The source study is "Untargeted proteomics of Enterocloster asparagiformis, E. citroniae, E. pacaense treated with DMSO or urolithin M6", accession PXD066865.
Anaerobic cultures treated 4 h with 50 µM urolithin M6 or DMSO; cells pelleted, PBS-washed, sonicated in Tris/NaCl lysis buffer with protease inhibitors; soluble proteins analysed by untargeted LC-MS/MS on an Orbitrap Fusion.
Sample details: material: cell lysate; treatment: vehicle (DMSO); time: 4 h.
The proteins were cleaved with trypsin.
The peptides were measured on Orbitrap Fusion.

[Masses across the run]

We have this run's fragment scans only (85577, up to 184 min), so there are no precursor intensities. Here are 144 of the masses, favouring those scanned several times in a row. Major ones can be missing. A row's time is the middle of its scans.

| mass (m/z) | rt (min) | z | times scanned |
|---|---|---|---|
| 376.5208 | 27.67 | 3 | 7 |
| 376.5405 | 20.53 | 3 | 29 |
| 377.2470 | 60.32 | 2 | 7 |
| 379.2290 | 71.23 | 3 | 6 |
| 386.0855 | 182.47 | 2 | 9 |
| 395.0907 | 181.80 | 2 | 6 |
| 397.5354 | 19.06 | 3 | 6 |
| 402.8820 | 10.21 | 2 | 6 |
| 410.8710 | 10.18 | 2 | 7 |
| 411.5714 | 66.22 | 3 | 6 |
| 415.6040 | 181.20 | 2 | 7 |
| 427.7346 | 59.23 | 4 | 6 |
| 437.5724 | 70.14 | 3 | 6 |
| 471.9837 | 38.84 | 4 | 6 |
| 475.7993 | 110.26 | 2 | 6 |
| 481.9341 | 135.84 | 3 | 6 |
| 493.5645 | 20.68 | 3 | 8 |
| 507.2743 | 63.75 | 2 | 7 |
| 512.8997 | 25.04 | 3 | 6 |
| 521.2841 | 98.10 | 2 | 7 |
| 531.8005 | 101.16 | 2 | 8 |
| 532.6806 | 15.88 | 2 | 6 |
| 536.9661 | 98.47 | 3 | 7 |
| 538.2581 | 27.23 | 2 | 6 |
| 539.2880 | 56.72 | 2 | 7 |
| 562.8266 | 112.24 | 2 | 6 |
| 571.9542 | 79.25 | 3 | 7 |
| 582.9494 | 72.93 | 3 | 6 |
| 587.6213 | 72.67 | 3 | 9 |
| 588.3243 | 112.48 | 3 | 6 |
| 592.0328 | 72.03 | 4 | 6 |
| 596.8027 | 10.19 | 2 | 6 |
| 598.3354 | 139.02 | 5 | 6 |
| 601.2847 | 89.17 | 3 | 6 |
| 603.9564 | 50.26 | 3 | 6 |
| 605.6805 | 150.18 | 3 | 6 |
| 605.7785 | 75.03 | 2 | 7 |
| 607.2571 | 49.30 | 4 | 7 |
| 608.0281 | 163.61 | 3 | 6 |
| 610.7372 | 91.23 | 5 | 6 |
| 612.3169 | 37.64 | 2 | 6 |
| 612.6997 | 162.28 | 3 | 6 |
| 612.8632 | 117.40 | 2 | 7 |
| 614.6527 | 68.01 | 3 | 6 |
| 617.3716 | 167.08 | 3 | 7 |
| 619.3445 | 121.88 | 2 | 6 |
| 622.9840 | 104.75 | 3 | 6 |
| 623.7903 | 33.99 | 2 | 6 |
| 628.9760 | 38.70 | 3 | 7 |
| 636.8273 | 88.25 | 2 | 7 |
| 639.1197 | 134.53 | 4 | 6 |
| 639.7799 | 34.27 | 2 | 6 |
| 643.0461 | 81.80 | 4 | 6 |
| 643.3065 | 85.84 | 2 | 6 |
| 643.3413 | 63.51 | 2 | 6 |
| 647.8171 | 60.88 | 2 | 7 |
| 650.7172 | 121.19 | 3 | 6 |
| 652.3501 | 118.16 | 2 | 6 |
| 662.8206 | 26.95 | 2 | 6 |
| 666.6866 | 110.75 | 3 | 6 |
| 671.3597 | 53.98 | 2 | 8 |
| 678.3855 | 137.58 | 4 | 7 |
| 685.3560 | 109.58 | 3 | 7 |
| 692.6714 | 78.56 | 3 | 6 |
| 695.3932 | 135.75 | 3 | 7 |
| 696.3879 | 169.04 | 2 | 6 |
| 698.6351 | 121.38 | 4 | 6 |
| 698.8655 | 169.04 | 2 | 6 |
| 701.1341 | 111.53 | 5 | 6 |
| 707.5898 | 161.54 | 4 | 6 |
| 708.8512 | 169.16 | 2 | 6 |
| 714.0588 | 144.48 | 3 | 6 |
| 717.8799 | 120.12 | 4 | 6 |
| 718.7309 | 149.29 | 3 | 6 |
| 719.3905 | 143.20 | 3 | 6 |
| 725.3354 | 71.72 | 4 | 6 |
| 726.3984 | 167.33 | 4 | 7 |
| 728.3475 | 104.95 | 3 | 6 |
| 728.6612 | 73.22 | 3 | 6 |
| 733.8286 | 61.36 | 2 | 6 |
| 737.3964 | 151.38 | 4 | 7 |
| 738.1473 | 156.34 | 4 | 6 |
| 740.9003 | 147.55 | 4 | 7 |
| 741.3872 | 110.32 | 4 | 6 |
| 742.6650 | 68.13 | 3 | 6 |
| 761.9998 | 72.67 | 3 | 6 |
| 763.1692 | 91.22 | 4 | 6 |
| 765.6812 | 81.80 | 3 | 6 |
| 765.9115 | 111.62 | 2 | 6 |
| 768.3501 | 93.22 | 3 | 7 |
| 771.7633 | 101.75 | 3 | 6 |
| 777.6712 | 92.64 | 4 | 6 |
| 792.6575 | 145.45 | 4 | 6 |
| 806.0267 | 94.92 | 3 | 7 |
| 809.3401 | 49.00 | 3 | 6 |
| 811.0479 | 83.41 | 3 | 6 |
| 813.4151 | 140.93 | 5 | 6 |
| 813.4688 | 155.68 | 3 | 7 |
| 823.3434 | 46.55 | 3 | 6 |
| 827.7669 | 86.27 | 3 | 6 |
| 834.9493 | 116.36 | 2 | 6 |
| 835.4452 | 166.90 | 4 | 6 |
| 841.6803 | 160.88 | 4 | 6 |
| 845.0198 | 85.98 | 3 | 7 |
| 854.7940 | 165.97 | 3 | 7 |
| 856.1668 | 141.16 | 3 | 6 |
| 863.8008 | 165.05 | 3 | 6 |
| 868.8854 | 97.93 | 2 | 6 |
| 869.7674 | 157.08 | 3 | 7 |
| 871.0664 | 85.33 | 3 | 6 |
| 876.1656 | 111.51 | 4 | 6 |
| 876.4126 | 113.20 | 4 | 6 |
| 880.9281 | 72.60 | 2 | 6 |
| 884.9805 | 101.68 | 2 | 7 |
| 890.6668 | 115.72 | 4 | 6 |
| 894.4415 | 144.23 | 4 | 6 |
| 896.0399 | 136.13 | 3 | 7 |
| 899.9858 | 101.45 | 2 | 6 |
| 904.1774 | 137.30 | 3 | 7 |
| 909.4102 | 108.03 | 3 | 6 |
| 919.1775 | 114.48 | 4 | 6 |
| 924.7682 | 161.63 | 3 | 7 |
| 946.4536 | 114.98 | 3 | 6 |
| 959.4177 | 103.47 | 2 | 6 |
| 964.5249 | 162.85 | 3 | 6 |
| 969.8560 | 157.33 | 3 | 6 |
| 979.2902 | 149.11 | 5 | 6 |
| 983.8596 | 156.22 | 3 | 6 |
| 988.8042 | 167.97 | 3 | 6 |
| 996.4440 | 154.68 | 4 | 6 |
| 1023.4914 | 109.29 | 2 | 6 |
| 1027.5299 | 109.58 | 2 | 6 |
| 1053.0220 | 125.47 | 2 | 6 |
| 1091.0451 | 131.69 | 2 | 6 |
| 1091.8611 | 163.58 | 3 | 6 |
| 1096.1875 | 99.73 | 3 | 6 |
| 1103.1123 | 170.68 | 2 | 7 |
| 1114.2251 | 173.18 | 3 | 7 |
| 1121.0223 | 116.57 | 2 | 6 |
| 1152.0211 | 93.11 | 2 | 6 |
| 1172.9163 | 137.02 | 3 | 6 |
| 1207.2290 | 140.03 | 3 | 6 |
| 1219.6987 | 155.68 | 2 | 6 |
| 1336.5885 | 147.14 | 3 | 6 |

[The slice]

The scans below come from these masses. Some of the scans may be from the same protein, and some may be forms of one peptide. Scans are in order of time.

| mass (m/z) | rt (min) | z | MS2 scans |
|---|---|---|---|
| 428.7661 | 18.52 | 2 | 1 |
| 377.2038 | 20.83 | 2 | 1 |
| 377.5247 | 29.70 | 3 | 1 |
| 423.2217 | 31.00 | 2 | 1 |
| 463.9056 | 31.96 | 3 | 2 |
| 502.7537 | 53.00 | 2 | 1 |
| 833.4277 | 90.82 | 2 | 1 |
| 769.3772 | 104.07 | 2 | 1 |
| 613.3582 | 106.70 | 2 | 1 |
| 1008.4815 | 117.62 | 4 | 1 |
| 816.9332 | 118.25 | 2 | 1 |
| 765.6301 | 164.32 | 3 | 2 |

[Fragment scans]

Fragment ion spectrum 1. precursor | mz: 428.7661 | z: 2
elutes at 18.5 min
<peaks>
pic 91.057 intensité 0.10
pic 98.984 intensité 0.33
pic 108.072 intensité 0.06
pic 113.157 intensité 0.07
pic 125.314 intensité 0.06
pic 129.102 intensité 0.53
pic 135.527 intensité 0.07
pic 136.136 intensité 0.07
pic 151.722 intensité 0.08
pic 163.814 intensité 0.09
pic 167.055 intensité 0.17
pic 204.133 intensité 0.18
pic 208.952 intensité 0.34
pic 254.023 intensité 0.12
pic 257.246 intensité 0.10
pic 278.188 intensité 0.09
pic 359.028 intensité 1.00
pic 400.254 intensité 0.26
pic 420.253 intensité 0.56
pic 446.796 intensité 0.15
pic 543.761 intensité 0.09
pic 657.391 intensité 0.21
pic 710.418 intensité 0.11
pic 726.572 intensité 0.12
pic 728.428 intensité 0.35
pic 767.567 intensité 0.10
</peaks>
Call: KAEKPVGK
Assignment confidence: near certain
Other possibilities: none found
Annotated peaks:
  129.102 y1-H2O
  204.133 y2
  400.254 y4
  420.253 precursor-NH3^2
  657.391 y6
  710.418 b7
  728.428 y7

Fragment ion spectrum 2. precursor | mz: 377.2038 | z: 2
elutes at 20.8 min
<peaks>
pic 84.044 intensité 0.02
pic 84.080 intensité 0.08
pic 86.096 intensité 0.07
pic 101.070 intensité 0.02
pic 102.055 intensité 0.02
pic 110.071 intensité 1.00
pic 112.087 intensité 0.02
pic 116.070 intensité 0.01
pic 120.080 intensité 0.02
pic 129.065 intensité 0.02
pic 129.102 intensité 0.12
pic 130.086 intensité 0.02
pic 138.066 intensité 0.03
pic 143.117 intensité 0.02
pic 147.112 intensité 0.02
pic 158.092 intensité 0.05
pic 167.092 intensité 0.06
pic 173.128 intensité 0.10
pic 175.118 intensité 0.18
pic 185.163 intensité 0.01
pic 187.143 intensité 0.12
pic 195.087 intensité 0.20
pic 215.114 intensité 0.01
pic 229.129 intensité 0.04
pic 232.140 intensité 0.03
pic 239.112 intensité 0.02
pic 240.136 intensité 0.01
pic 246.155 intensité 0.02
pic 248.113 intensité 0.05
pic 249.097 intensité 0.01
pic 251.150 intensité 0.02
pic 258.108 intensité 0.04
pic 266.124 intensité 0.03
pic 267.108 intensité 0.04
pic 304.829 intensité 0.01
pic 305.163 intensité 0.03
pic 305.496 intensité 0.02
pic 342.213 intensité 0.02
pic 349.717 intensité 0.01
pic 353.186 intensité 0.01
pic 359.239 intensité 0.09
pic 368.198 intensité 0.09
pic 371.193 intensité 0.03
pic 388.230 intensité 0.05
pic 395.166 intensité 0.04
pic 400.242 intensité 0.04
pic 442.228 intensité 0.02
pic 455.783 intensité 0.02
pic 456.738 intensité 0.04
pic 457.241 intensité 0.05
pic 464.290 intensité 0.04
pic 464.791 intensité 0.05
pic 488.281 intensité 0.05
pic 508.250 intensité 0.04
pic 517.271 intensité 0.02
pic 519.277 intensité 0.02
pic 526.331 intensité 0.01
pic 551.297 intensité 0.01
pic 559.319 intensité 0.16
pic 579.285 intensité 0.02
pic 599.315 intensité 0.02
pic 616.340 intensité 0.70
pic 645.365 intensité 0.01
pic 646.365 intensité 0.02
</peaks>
Call: HGAELAR
Assignment confidence: near certain
Other possibilities: none found
Annotated peaks:
  84.044 imm E-H2O
  86.096 imm L/I
  101.070 internal GA-CO
  102.055 imm E
  110.071 imm H
  112.087 imm R-NH3
  129.065 internal GA
  158.092 y1-NH3
  167.092 a2
  175.118 y1
  195.087 b2
  229.129 y2-NH3
  246.155 y2
  248.113 b3-H2O
  258.108 internal GAE
  266.124 b3
  342.213 y3-NH3
  359.239 y3
  368.198 precursor-H2O^2
  371.193 internal GAEL
  395.166 b4
  488.281 y4
  508.250 b5
  559.319 y5
  579.285 b6
  599.315 y6-NH3
  616.340 y6

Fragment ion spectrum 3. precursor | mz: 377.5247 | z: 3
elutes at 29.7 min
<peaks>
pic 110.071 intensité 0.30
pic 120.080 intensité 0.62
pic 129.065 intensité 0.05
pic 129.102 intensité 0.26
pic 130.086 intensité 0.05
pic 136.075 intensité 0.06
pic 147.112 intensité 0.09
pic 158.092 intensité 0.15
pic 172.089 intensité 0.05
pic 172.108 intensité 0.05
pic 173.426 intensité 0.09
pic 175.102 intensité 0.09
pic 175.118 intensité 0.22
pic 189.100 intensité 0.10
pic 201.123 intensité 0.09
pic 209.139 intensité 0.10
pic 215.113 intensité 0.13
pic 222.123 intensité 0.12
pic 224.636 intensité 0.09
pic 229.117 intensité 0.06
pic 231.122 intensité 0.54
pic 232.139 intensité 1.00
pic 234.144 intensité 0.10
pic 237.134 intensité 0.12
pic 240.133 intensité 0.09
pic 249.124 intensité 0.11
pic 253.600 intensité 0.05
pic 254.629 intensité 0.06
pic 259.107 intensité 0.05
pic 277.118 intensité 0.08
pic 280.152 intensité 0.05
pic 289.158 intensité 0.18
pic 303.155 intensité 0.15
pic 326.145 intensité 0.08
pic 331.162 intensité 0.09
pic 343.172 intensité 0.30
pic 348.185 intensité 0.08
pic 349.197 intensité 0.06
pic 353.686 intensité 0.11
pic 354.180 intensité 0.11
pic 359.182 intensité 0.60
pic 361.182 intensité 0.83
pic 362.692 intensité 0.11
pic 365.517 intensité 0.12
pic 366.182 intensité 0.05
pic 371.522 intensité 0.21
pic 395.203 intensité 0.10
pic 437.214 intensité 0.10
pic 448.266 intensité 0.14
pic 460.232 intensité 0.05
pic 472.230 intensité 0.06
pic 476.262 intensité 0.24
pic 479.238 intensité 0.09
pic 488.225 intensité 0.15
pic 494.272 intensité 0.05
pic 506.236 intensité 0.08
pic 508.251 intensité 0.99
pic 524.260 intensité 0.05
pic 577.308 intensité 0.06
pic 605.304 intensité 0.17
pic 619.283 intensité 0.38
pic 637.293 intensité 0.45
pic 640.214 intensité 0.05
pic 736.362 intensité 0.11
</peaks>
Call: EKHVEFEGR
Assignment confidence: near certain
Other possibilities: none found
Annotated peaks:
  110.071 imm H
  120.080 imm F
  158.092 y1-NH3
  172.089 y3-H2O^2
  175.118 y1
  189.100 b3-H2O^2
  201.123 internal VE-CO
  209.139 internal HV-CO
  215.113 y2-NH3
  229.117 internal VE
  232.139 y2
  237.134 internal HV
  240.133 b2-H2O
  249.124 internal EF-CO
  254.629 y4^2
  259.107 internal EF-H2O
  277.118 internal EF
  303.155 b5-H2O^2
  343.172 y3-H2O
  361.182 y3
  371.522 precursor-H2O^3
  395.203 b3
  437.214 y7^2
  476.262 b4-H2O
  494.272 b4
  508.251 y4
  605.304 b5-H2O
  619.283 y5-H2O
  637.293 y5
  736.362 y6

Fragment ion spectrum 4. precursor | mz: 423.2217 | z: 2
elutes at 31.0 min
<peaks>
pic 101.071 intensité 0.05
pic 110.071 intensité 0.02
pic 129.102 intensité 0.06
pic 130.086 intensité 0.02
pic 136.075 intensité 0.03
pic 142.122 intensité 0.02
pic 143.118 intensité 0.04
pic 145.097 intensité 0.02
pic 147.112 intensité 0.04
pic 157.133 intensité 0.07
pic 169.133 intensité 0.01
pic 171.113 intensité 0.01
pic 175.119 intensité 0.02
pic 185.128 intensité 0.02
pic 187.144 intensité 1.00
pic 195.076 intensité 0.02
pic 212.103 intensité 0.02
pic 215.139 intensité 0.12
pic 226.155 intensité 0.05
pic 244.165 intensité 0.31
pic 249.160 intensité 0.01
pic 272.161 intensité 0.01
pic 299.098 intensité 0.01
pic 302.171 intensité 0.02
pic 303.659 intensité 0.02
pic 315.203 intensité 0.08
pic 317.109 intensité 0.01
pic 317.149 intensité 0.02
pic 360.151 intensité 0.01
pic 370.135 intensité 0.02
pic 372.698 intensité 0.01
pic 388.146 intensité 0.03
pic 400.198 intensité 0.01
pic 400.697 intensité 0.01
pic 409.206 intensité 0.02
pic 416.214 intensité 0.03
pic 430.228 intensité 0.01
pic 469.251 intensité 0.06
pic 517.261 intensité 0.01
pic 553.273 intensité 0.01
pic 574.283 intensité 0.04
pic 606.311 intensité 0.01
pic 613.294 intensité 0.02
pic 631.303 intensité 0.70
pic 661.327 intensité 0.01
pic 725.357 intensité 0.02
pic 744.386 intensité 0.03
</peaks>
Call: TLGGSDAPK
Assignment confidence: near certain
Other possibilities: none found
Annotated peaks:
  129.102 y1-H2O
  130.086 y1-NH3
  143.118 internal LG-CO
  147.112 y1
  171.113 internal LG
  187.144 a2
  215.139 b2
  226.155 y2-H2O
  244.165 y2
  272.161 b3
  315.203 y3
  317.109 internal GGSD
  372.698 y8^2
  416.214 b5
  430.228 y4
  517.261 y5
  574.283 y6
  613.294 y7-H2O
  631.303 y7
  744.386 y8

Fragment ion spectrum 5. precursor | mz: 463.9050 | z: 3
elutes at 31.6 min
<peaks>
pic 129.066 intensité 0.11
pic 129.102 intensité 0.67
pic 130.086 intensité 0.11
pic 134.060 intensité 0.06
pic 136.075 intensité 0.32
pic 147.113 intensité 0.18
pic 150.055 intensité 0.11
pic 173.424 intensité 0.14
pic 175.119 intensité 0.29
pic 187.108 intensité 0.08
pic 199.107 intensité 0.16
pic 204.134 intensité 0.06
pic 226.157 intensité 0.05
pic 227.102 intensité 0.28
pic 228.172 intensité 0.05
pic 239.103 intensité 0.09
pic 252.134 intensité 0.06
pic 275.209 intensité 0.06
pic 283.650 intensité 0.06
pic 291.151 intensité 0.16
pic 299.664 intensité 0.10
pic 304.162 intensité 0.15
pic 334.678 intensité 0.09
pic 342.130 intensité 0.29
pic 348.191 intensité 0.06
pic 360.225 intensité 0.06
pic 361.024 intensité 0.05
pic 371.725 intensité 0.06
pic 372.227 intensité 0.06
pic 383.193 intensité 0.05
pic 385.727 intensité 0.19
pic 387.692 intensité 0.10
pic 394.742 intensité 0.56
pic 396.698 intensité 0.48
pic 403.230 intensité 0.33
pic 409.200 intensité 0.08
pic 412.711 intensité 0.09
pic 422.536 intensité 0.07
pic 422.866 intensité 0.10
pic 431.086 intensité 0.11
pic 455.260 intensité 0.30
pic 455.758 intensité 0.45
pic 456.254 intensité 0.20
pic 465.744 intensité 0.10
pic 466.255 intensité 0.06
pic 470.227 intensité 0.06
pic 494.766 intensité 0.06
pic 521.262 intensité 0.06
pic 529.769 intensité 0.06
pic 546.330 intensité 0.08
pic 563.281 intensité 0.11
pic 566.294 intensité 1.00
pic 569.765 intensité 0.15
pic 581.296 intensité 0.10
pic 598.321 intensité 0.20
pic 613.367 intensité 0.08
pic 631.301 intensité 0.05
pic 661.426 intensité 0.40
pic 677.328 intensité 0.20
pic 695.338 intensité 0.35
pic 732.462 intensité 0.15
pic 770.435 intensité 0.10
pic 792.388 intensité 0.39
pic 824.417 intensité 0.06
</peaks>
Call: KKPEDPEYVER
Assignment confidence: near certain
Other possibilities: none found
Annotated peaks:
  129.102 b2^2
  136.075 imm Y
  175.119 y1
  199.107 internal PE-CO
  226.157 internal KP
  227.102 internal PE
  283.650 y4^2
  291.151 b5-NH3^2
  299.664 b5^2
  304.162 y2
  342.130 internal PED
  348.191 b6^2
  387.692 y6-H2O^2
  396.698 y6^2
  403.230 y3
  412.711 b7^2
  470.227 internal KPED
  566.294 y4
  581.296 b5-NH3
  598.321 b5
  631.301 y10^2
  677.328 y5-H2O
  695.338 y5
  792.388 y6
  824.417 b7

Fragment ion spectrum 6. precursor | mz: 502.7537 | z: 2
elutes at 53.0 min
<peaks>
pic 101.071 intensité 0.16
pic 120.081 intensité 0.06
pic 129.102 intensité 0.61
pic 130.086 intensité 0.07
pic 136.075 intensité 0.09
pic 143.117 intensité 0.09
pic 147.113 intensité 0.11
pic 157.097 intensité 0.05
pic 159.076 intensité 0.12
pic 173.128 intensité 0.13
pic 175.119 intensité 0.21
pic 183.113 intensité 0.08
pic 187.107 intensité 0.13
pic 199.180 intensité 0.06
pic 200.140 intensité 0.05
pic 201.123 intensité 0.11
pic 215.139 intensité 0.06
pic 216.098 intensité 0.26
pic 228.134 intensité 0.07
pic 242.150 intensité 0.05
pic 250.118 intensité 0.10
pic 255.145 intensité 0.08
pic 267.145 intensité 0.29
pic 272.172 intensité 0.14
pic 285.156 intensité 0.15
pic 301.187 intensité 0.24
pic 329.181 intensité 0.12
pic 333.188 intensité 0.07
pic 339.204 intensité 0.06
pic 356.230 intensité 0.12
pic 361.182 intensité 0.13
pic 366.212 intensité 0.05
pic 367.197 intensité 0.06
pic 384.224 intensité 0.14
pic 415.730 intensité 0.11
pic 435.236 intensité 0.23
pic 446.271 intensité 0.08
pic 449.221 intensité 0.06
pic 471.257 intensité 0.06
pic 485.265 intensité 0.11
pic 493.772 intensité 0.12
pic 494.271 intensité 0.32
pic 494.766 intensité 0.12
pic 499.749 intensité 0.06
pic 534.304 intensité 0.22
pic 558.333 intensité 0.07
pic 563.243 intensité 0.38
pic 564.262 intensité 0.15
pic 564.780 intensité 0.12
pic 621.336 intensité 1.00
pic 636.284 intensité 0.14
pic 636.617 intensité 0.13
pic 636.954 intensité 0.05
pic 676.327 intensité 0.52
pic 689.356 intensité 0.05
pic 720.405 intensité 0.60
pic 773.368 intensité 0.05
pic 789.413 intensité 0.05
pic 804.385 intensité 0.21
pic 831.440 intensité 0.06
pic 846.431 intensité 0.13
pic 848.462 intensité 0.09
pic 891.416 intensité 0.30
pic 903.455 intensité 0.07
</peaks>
Call: TGGILSDGER
Assignment confidence: near certain
Other possibilities: none found
Annotated peaks:
  159.076 b2
  175.119 y1
  216.098 b3
  301.187 a4
  329.181 b4
  361.182 y3
  563.243 y5
  676.327 y6
  789.413 y7
  846.431 y8
  903.455 y9

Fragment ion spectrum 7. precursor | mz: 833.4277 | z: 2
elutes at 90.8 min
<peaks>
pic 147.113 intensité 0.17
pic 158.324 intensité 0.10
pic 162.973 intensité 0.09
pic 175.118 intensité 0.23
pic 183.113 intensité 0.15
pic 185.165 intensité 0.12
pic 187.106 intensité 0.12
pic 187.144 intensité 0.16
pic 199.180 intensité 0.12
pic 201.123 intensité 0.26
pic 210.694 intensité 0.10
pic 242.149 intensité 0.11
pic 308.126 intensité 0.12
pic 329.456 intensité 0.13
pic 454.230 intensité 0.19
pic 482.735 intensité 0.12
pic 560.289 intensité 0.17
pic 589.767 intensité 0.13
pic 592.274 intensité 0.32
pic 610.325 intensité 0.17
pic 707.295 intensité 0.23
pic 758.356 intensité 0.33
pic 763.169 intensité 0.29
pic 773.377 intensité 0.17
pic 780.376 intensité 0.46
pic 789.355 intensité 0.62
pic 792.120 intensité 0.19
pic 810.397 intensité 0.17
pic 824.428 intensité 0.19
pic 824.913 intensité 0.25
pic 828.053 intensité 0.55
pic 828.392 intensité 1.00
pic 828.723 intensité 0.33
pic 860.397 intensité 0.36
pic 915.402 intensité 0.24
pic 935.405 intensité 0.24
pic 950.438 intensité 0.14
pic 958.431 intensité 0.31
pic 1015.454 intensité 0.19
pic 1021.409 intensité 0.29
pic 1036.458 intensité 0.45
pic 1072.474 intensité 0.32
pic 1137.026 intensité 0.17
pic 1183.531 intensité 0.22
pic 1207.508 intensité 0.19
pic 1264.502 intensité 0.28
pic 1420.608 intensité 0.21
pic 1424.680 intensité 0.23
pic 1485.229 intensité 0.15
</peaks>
Call: KLLQFTLDDGSGTDR
Assignment confidence: very likely
Other possibilities: none found
Annotated peaks:
  175.118 y1
  592.274 y6
  707.295 y7
  824.428 precursor-H2O^2
  824.913 precursor-NH3^2
  935.405 y9
  1036.458 y10
  1183.531 y11
  1424.680 y13

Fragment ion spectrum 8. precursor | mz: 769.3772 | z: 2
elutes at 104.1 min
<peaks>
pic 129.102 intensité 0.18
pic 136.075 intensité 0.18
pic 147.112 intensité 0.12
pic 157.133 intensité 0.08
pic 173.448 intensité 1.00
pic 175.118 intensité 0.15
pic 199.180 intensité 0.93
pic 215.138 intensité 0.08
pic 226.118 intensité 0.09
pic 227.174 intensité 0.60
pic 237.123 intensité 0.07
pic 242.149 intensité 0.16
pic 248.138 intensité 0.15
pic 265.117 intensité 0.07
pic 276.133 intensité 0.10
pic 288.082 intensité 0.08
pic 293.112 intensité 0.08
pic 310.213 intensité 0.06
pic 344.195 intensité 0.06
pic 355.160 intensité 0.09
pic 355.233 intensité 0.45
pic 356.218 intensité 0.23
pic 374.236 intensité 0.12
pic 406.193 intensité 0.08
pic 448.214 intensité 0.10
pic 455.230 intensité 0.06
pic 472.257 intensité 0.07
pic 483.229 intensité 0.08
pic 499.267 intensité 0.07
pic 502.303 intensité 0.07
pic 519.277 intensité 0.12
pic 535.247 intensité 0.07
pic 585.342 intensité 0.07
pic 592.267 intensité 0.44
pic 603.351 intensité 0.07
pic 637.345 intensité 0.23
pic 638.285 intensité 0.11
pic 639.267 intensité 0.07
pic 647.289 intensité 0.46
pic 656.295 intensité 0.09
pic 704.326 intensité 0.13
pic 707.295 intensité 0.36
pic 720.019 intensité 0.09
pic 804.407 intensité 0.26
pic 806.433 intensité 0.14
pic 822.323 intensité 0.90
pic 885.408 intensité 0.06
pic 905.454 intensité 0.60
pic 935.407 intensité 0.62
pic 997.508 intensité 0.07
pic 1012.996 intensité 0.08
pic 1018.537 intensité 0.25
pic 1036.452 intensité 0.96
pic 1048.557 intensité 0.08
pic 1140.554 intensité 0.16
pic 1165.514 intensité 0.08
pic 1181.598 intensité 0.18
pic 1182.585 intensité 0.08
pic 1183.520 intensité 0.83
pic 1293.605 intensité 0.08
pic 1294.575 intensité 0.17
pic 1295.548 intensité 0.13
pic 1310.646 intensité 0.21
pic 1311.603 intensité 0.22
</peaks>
Compared with scan 7, the neutral mass is about 128.10 Da lighter. The peaks in common include that scan's y1, y6, y7, y9, y10 and y11.
Call: LLQFTLDDGSGTDR
Assignment confidence: near certain
Other possibilities: none found
Annotated peaks:
  175.118 y1
  199.180 a2
  215.138 internal TL
  227.174 b2
  242.149 internal LQ
  248.138 internal QF-CO
  276.133 internal QF
  288.082 internal DDG
  355.233 b3
  448.214 y4
  502.303 b4
  535.247 y5
  585.342 b5-H2O
  592.267 y6
  603.351 b5
  647.289 y12-H2O^2
  656.295 y12^2
  704.326 y13-NH3^2
  707.295 y7
  822.323 y8
  935.407 y9
  1036.452 y10
  1165.514 y11-H2O
  1183.520 y11

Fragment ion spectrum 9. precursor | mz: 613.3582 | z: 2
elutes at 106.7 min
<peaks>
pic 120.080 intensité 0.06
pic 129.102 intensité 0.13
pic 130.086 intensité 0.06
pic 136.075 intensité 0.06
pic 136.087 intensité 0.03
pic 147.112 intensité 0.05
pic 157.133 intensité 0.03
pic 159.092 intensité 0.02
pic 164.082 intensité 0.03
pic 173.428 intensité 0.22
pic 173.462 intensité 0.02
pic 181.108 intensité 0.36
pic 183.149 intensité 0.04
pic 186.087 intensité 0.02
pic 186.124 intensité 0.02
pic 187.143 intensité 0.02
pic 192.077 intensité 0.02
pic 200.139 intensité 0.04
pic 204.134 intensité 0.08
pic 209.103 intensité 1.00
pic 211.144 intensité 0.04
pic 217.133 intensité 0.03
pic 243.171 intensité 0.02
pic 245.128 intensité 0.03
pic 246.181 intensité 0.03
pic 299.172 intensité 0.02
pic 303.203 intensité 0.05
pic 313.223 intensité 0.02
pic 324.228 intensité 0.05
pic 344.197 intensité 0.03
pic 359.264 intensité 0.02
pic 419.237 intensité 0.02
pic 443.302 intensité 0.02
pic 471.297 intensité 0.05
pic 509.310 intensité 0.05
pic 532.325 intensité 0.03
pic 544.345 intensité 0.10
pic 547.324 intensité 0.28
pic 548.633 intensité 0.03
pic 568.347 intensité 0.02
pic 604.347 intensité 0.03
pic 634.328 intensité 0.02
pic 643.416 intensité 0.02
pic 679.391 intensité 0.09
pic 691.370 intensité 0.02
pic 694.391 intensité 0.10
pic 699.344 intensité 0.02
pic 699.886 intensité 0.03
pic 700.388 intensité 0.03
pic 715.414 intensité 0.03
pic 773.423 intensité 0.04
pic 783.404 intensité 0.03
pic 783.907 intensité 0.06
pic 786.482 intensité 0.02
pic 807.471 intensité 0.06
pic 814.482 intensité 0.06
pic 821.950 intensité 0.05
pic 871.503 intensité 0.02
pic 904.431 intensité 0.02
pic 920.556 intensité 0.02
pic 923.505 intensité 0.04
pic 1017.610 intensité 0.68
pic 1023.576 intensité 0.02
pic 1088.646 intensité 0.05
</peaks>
Call: HAPILFPFVGK
Assignment confidence: near certain
Other possibilities: none found
Annotated peaks:
  120.080 imm F
  129.102 y1-H2O
  130.086 y1-NH3
  147.112 y1
  181.108 a2
  183.149 internal PI-CO
  186.124 y2-H2O
  204.134 y2
  209.103 b2
  211.144 internal PI
  217.133 internal FP-CO
  245.128 internal FP
  303.203 y3
  324.228 internal PIL
  344.197 internal PFV
  419.237 b4
  471.297 internal PILF
  509.310 y9^2
  532.325 b5
  547.324 y5
  568.347 internal PILFP
  604.347 precursor-H2O^2
  679.391 b6
  694.391 y6
  715.414 internal PILFPF
  807.471 y7
  920.556 y8
  923.505 b8
  1017.610 y9
  1088.646 y10
Likely co-fragmented peptide: AKIYESDPFARLDQDGVGQLVK/4 at m/z 613.07, with b2 200.139, y2 246.181, b3 313.223, y3 359.264, y5 544.345, y6 643.416

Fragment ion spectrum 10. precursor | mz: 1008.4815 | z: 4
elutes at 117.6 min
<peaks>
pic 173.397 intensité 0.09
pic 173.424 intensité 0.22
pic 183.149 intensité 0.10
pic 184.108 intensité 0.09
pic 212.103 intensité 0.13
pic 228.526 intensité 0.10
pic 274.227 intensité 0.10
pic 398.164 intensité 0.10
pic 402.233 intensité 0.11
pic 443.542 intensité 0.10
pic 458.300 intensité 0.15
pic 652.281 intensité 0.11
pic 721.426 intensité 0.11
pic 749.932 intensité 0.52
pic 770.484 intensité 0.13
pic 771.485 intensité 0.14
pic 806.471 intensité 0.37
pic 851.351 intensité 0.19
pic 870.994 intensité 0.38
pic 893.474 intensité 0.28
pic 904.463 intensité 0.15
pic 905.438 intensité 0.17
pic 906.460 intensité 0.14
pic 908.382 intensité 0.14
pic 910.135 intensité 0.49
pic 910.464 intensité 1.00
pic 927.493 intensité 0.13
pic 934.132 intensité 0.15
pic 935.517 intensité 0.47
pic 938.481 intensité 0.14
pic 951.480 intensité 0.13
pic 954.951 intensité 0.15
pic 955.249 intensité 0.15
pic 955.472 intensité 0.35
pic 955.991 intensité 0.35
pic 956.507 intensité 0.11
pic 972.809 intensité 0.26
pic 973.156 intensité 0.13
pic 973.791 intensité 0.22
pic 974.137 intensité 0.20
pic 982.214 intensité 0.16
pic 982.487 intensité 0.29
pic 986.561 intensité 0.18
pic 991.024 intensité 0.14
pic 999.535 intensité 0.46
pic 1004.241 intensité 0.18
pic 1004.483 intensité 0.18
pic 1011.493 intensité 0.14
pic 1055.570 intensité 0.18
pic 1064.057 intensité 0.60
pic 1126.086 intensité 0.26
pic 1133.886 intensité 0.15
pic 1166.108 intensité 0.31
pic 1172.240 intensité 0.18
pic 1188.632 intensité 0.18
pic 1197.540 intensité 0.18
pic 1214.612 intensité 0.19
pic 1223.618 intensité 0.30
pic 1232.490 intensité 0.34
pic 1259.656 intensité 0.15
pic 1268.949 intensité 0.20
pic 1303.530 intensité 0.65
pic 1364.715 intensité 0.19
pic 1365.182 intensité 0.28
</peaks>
Call: AGTC[+58.0055]QDGLHYQAPNADGFEQEELGGTLALTDGRVPLTK
Assignment confidence: very likely
Other possibilities: none found
Annotated peaks:
  212.103 b3-H2O
  398.164 internal PNAD
  458.300 y4
  652.281 b12^2
  721.426 y14^2
  749.932 y15^2
  770.484 y7
  806.471 y16^2
  870.994 y17^2
  910.135 y26^3
  910.464 y26^3 iso1
  935.517 y18^2
  986.561 y9
  991.024 y19-NH3^2
  999.535 y19^2
  1004.241 precursor-NH3^4
  1055.570 y20-NH3^2
  1064.057 y20^2
  1166.108 y22^2
  1214.612 y23-H2O^2
  1223.618 y23^2
  1232.490 b11
  1303.530 b12
  1364.715 y26^2

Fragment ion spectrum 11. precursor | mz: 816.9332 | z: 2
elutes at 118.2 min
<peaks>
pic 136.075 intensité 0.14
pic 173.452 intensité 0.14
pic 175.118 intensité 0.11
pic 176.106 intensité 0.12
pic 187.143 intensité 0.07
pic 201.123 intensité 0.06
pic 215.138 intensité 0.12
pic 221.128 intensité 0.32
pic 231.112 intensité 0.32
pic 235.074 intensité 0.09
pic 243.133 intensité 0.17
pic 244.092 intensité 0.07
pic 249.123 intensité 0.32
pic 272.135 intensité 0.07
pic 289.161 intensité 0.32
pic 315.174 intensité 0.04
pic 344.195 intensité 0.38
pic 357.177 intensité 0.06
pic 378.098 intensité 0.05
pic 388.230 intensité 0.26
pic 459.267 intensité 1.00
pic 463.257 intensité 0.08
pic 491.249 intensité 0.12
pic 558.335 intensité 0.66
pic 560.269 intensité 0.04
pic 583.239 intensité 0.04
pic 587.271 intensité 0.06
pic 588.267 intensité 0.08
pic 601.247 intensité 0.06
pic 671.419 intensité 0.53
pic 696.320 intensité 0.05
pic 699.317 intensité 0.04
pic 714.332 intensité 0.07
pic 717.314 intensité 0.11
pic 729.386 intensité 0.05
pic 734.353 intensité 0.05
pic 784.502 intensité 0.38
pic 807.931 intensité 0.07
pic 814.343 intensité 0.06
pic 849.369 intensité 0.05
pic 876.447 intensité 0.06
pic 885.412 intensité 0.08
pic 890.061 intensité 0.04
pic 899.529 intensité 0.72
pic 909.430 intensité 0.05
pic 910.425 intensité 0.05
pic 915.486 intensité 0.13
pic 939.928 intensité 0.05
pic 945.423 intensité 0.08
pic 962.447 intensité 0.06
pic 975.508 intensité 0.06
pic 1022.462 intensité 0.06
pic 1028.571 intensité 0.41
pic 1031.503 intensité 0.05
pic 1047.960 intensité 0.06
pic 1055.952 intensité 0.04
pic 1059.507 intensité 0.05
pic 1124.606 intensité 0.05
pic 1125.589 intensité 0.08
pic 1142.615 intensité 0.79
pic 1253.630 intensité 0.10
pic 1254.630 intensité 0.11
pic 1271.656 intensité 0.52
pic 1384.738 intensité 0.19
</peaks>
Call: FTLENEDLLVAVNR
Assignment confidence: near certain
Other possibilities: none found
Annotated peaks:
  175.118 y1
  187.143 internal TL-CO
  215.138 internal TL
  221.128 a2
  231.112 b2-H2O
  243.133 internal LE
  244.092 internal EN
  249.123 b2
  272.135 y2-NH3
  289.161 y2
  344.195 b3-H2O
  357.177 internal LEN
  388.230 y3
  459.267 y4
  463.257 a4
  491.249 b4
  558.335 y5
  588.267 b5-NH3
  671.419 y6
  717.314 b6-NH3
  784.502 y7
  807.931 precursor-H2O^2
  849.369 b7
  899.529 y8
  945.423 b8-NH3
  962.447 b8
  1028.571 y9
  1124.606 y10-H2O
  1125.589 y10-NH3
  1142.615 y10
  1254.630 y11-NH3
  1271.656 y11
  1384.738 y12

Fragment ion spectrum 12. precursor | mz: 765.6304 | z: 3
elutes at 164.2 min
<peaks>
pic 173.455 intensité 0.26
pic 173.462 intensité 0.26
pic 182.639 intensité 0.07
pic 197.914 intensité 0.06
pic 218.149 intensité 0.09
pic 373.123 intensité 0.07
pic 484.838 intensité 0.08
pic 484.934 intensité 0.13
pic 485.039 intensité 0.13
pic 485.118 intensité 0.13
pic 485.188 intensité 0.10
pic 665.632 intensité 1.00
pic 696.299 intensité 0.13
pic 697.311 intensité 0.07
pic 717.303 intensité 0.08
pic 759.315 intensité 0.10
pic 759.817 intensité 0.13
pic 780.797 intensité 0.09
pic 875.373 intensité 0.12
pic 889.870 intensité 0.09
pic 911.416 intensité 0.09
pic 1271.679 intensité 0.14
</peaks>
Call: unidentified

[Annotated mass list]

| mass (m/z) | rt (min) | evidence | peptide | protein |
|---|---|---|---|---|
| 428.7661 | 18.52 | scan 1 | KAEKPVGK | lysS |
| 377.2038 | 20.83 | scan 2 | HGAELAR | Aldose 1-epimerase (C0CXS6) |
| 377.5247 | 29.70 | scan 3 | EKHVEFEGR | lysS |
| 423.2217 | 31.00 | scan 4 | TLGGSDAPK | lysS |
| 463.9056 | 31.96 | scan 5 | KKPEDPEYVER | lysS |
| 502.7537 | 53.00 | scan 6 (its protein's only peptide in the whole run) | TGGILSDGER | leuC (rests on one peptide) |
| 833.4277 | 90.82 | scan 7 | KLLQFTLDDGSGTDR | lysS |
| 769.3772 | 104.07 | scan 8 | LLQFTLDDGSGTDR | lysS |
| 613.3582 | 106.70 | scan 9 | HAPILFPFVGK | Aldose 1-epimerase (C0CXS6) |
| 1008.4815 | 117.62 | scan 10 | AGTC[+58.0055]QDGLHYQAPNADGFEQEELGGTLALTDGRVPLTK | Aldose 1-epimerase (C0CXS6) |
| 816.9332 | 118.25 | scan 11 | FTLENEDLLVAVNR | Aldose 1-epimerase (C0CXS6) |
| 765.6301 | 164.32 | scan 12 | no label | - |

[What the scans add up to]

- Scans 1, 3, 4, 5, 7 and 8: 6 peptides of Lysine--tRNA ligase (lysS, A0ABV1D6N3, Enterocloster hominis). These scans cover residues 349-357, 395-405, 495-511 and 564-578 of its 647 residues.
- Scans 2, 9, 10 and 11: 4 peptides of Aldose 1-epimerase (CLOSTASPAR_01801, C0CXS6, [Clostridium] asparagiforme). These scans cover residues 8-28, 50-60 and 173-210 of its 304 residues.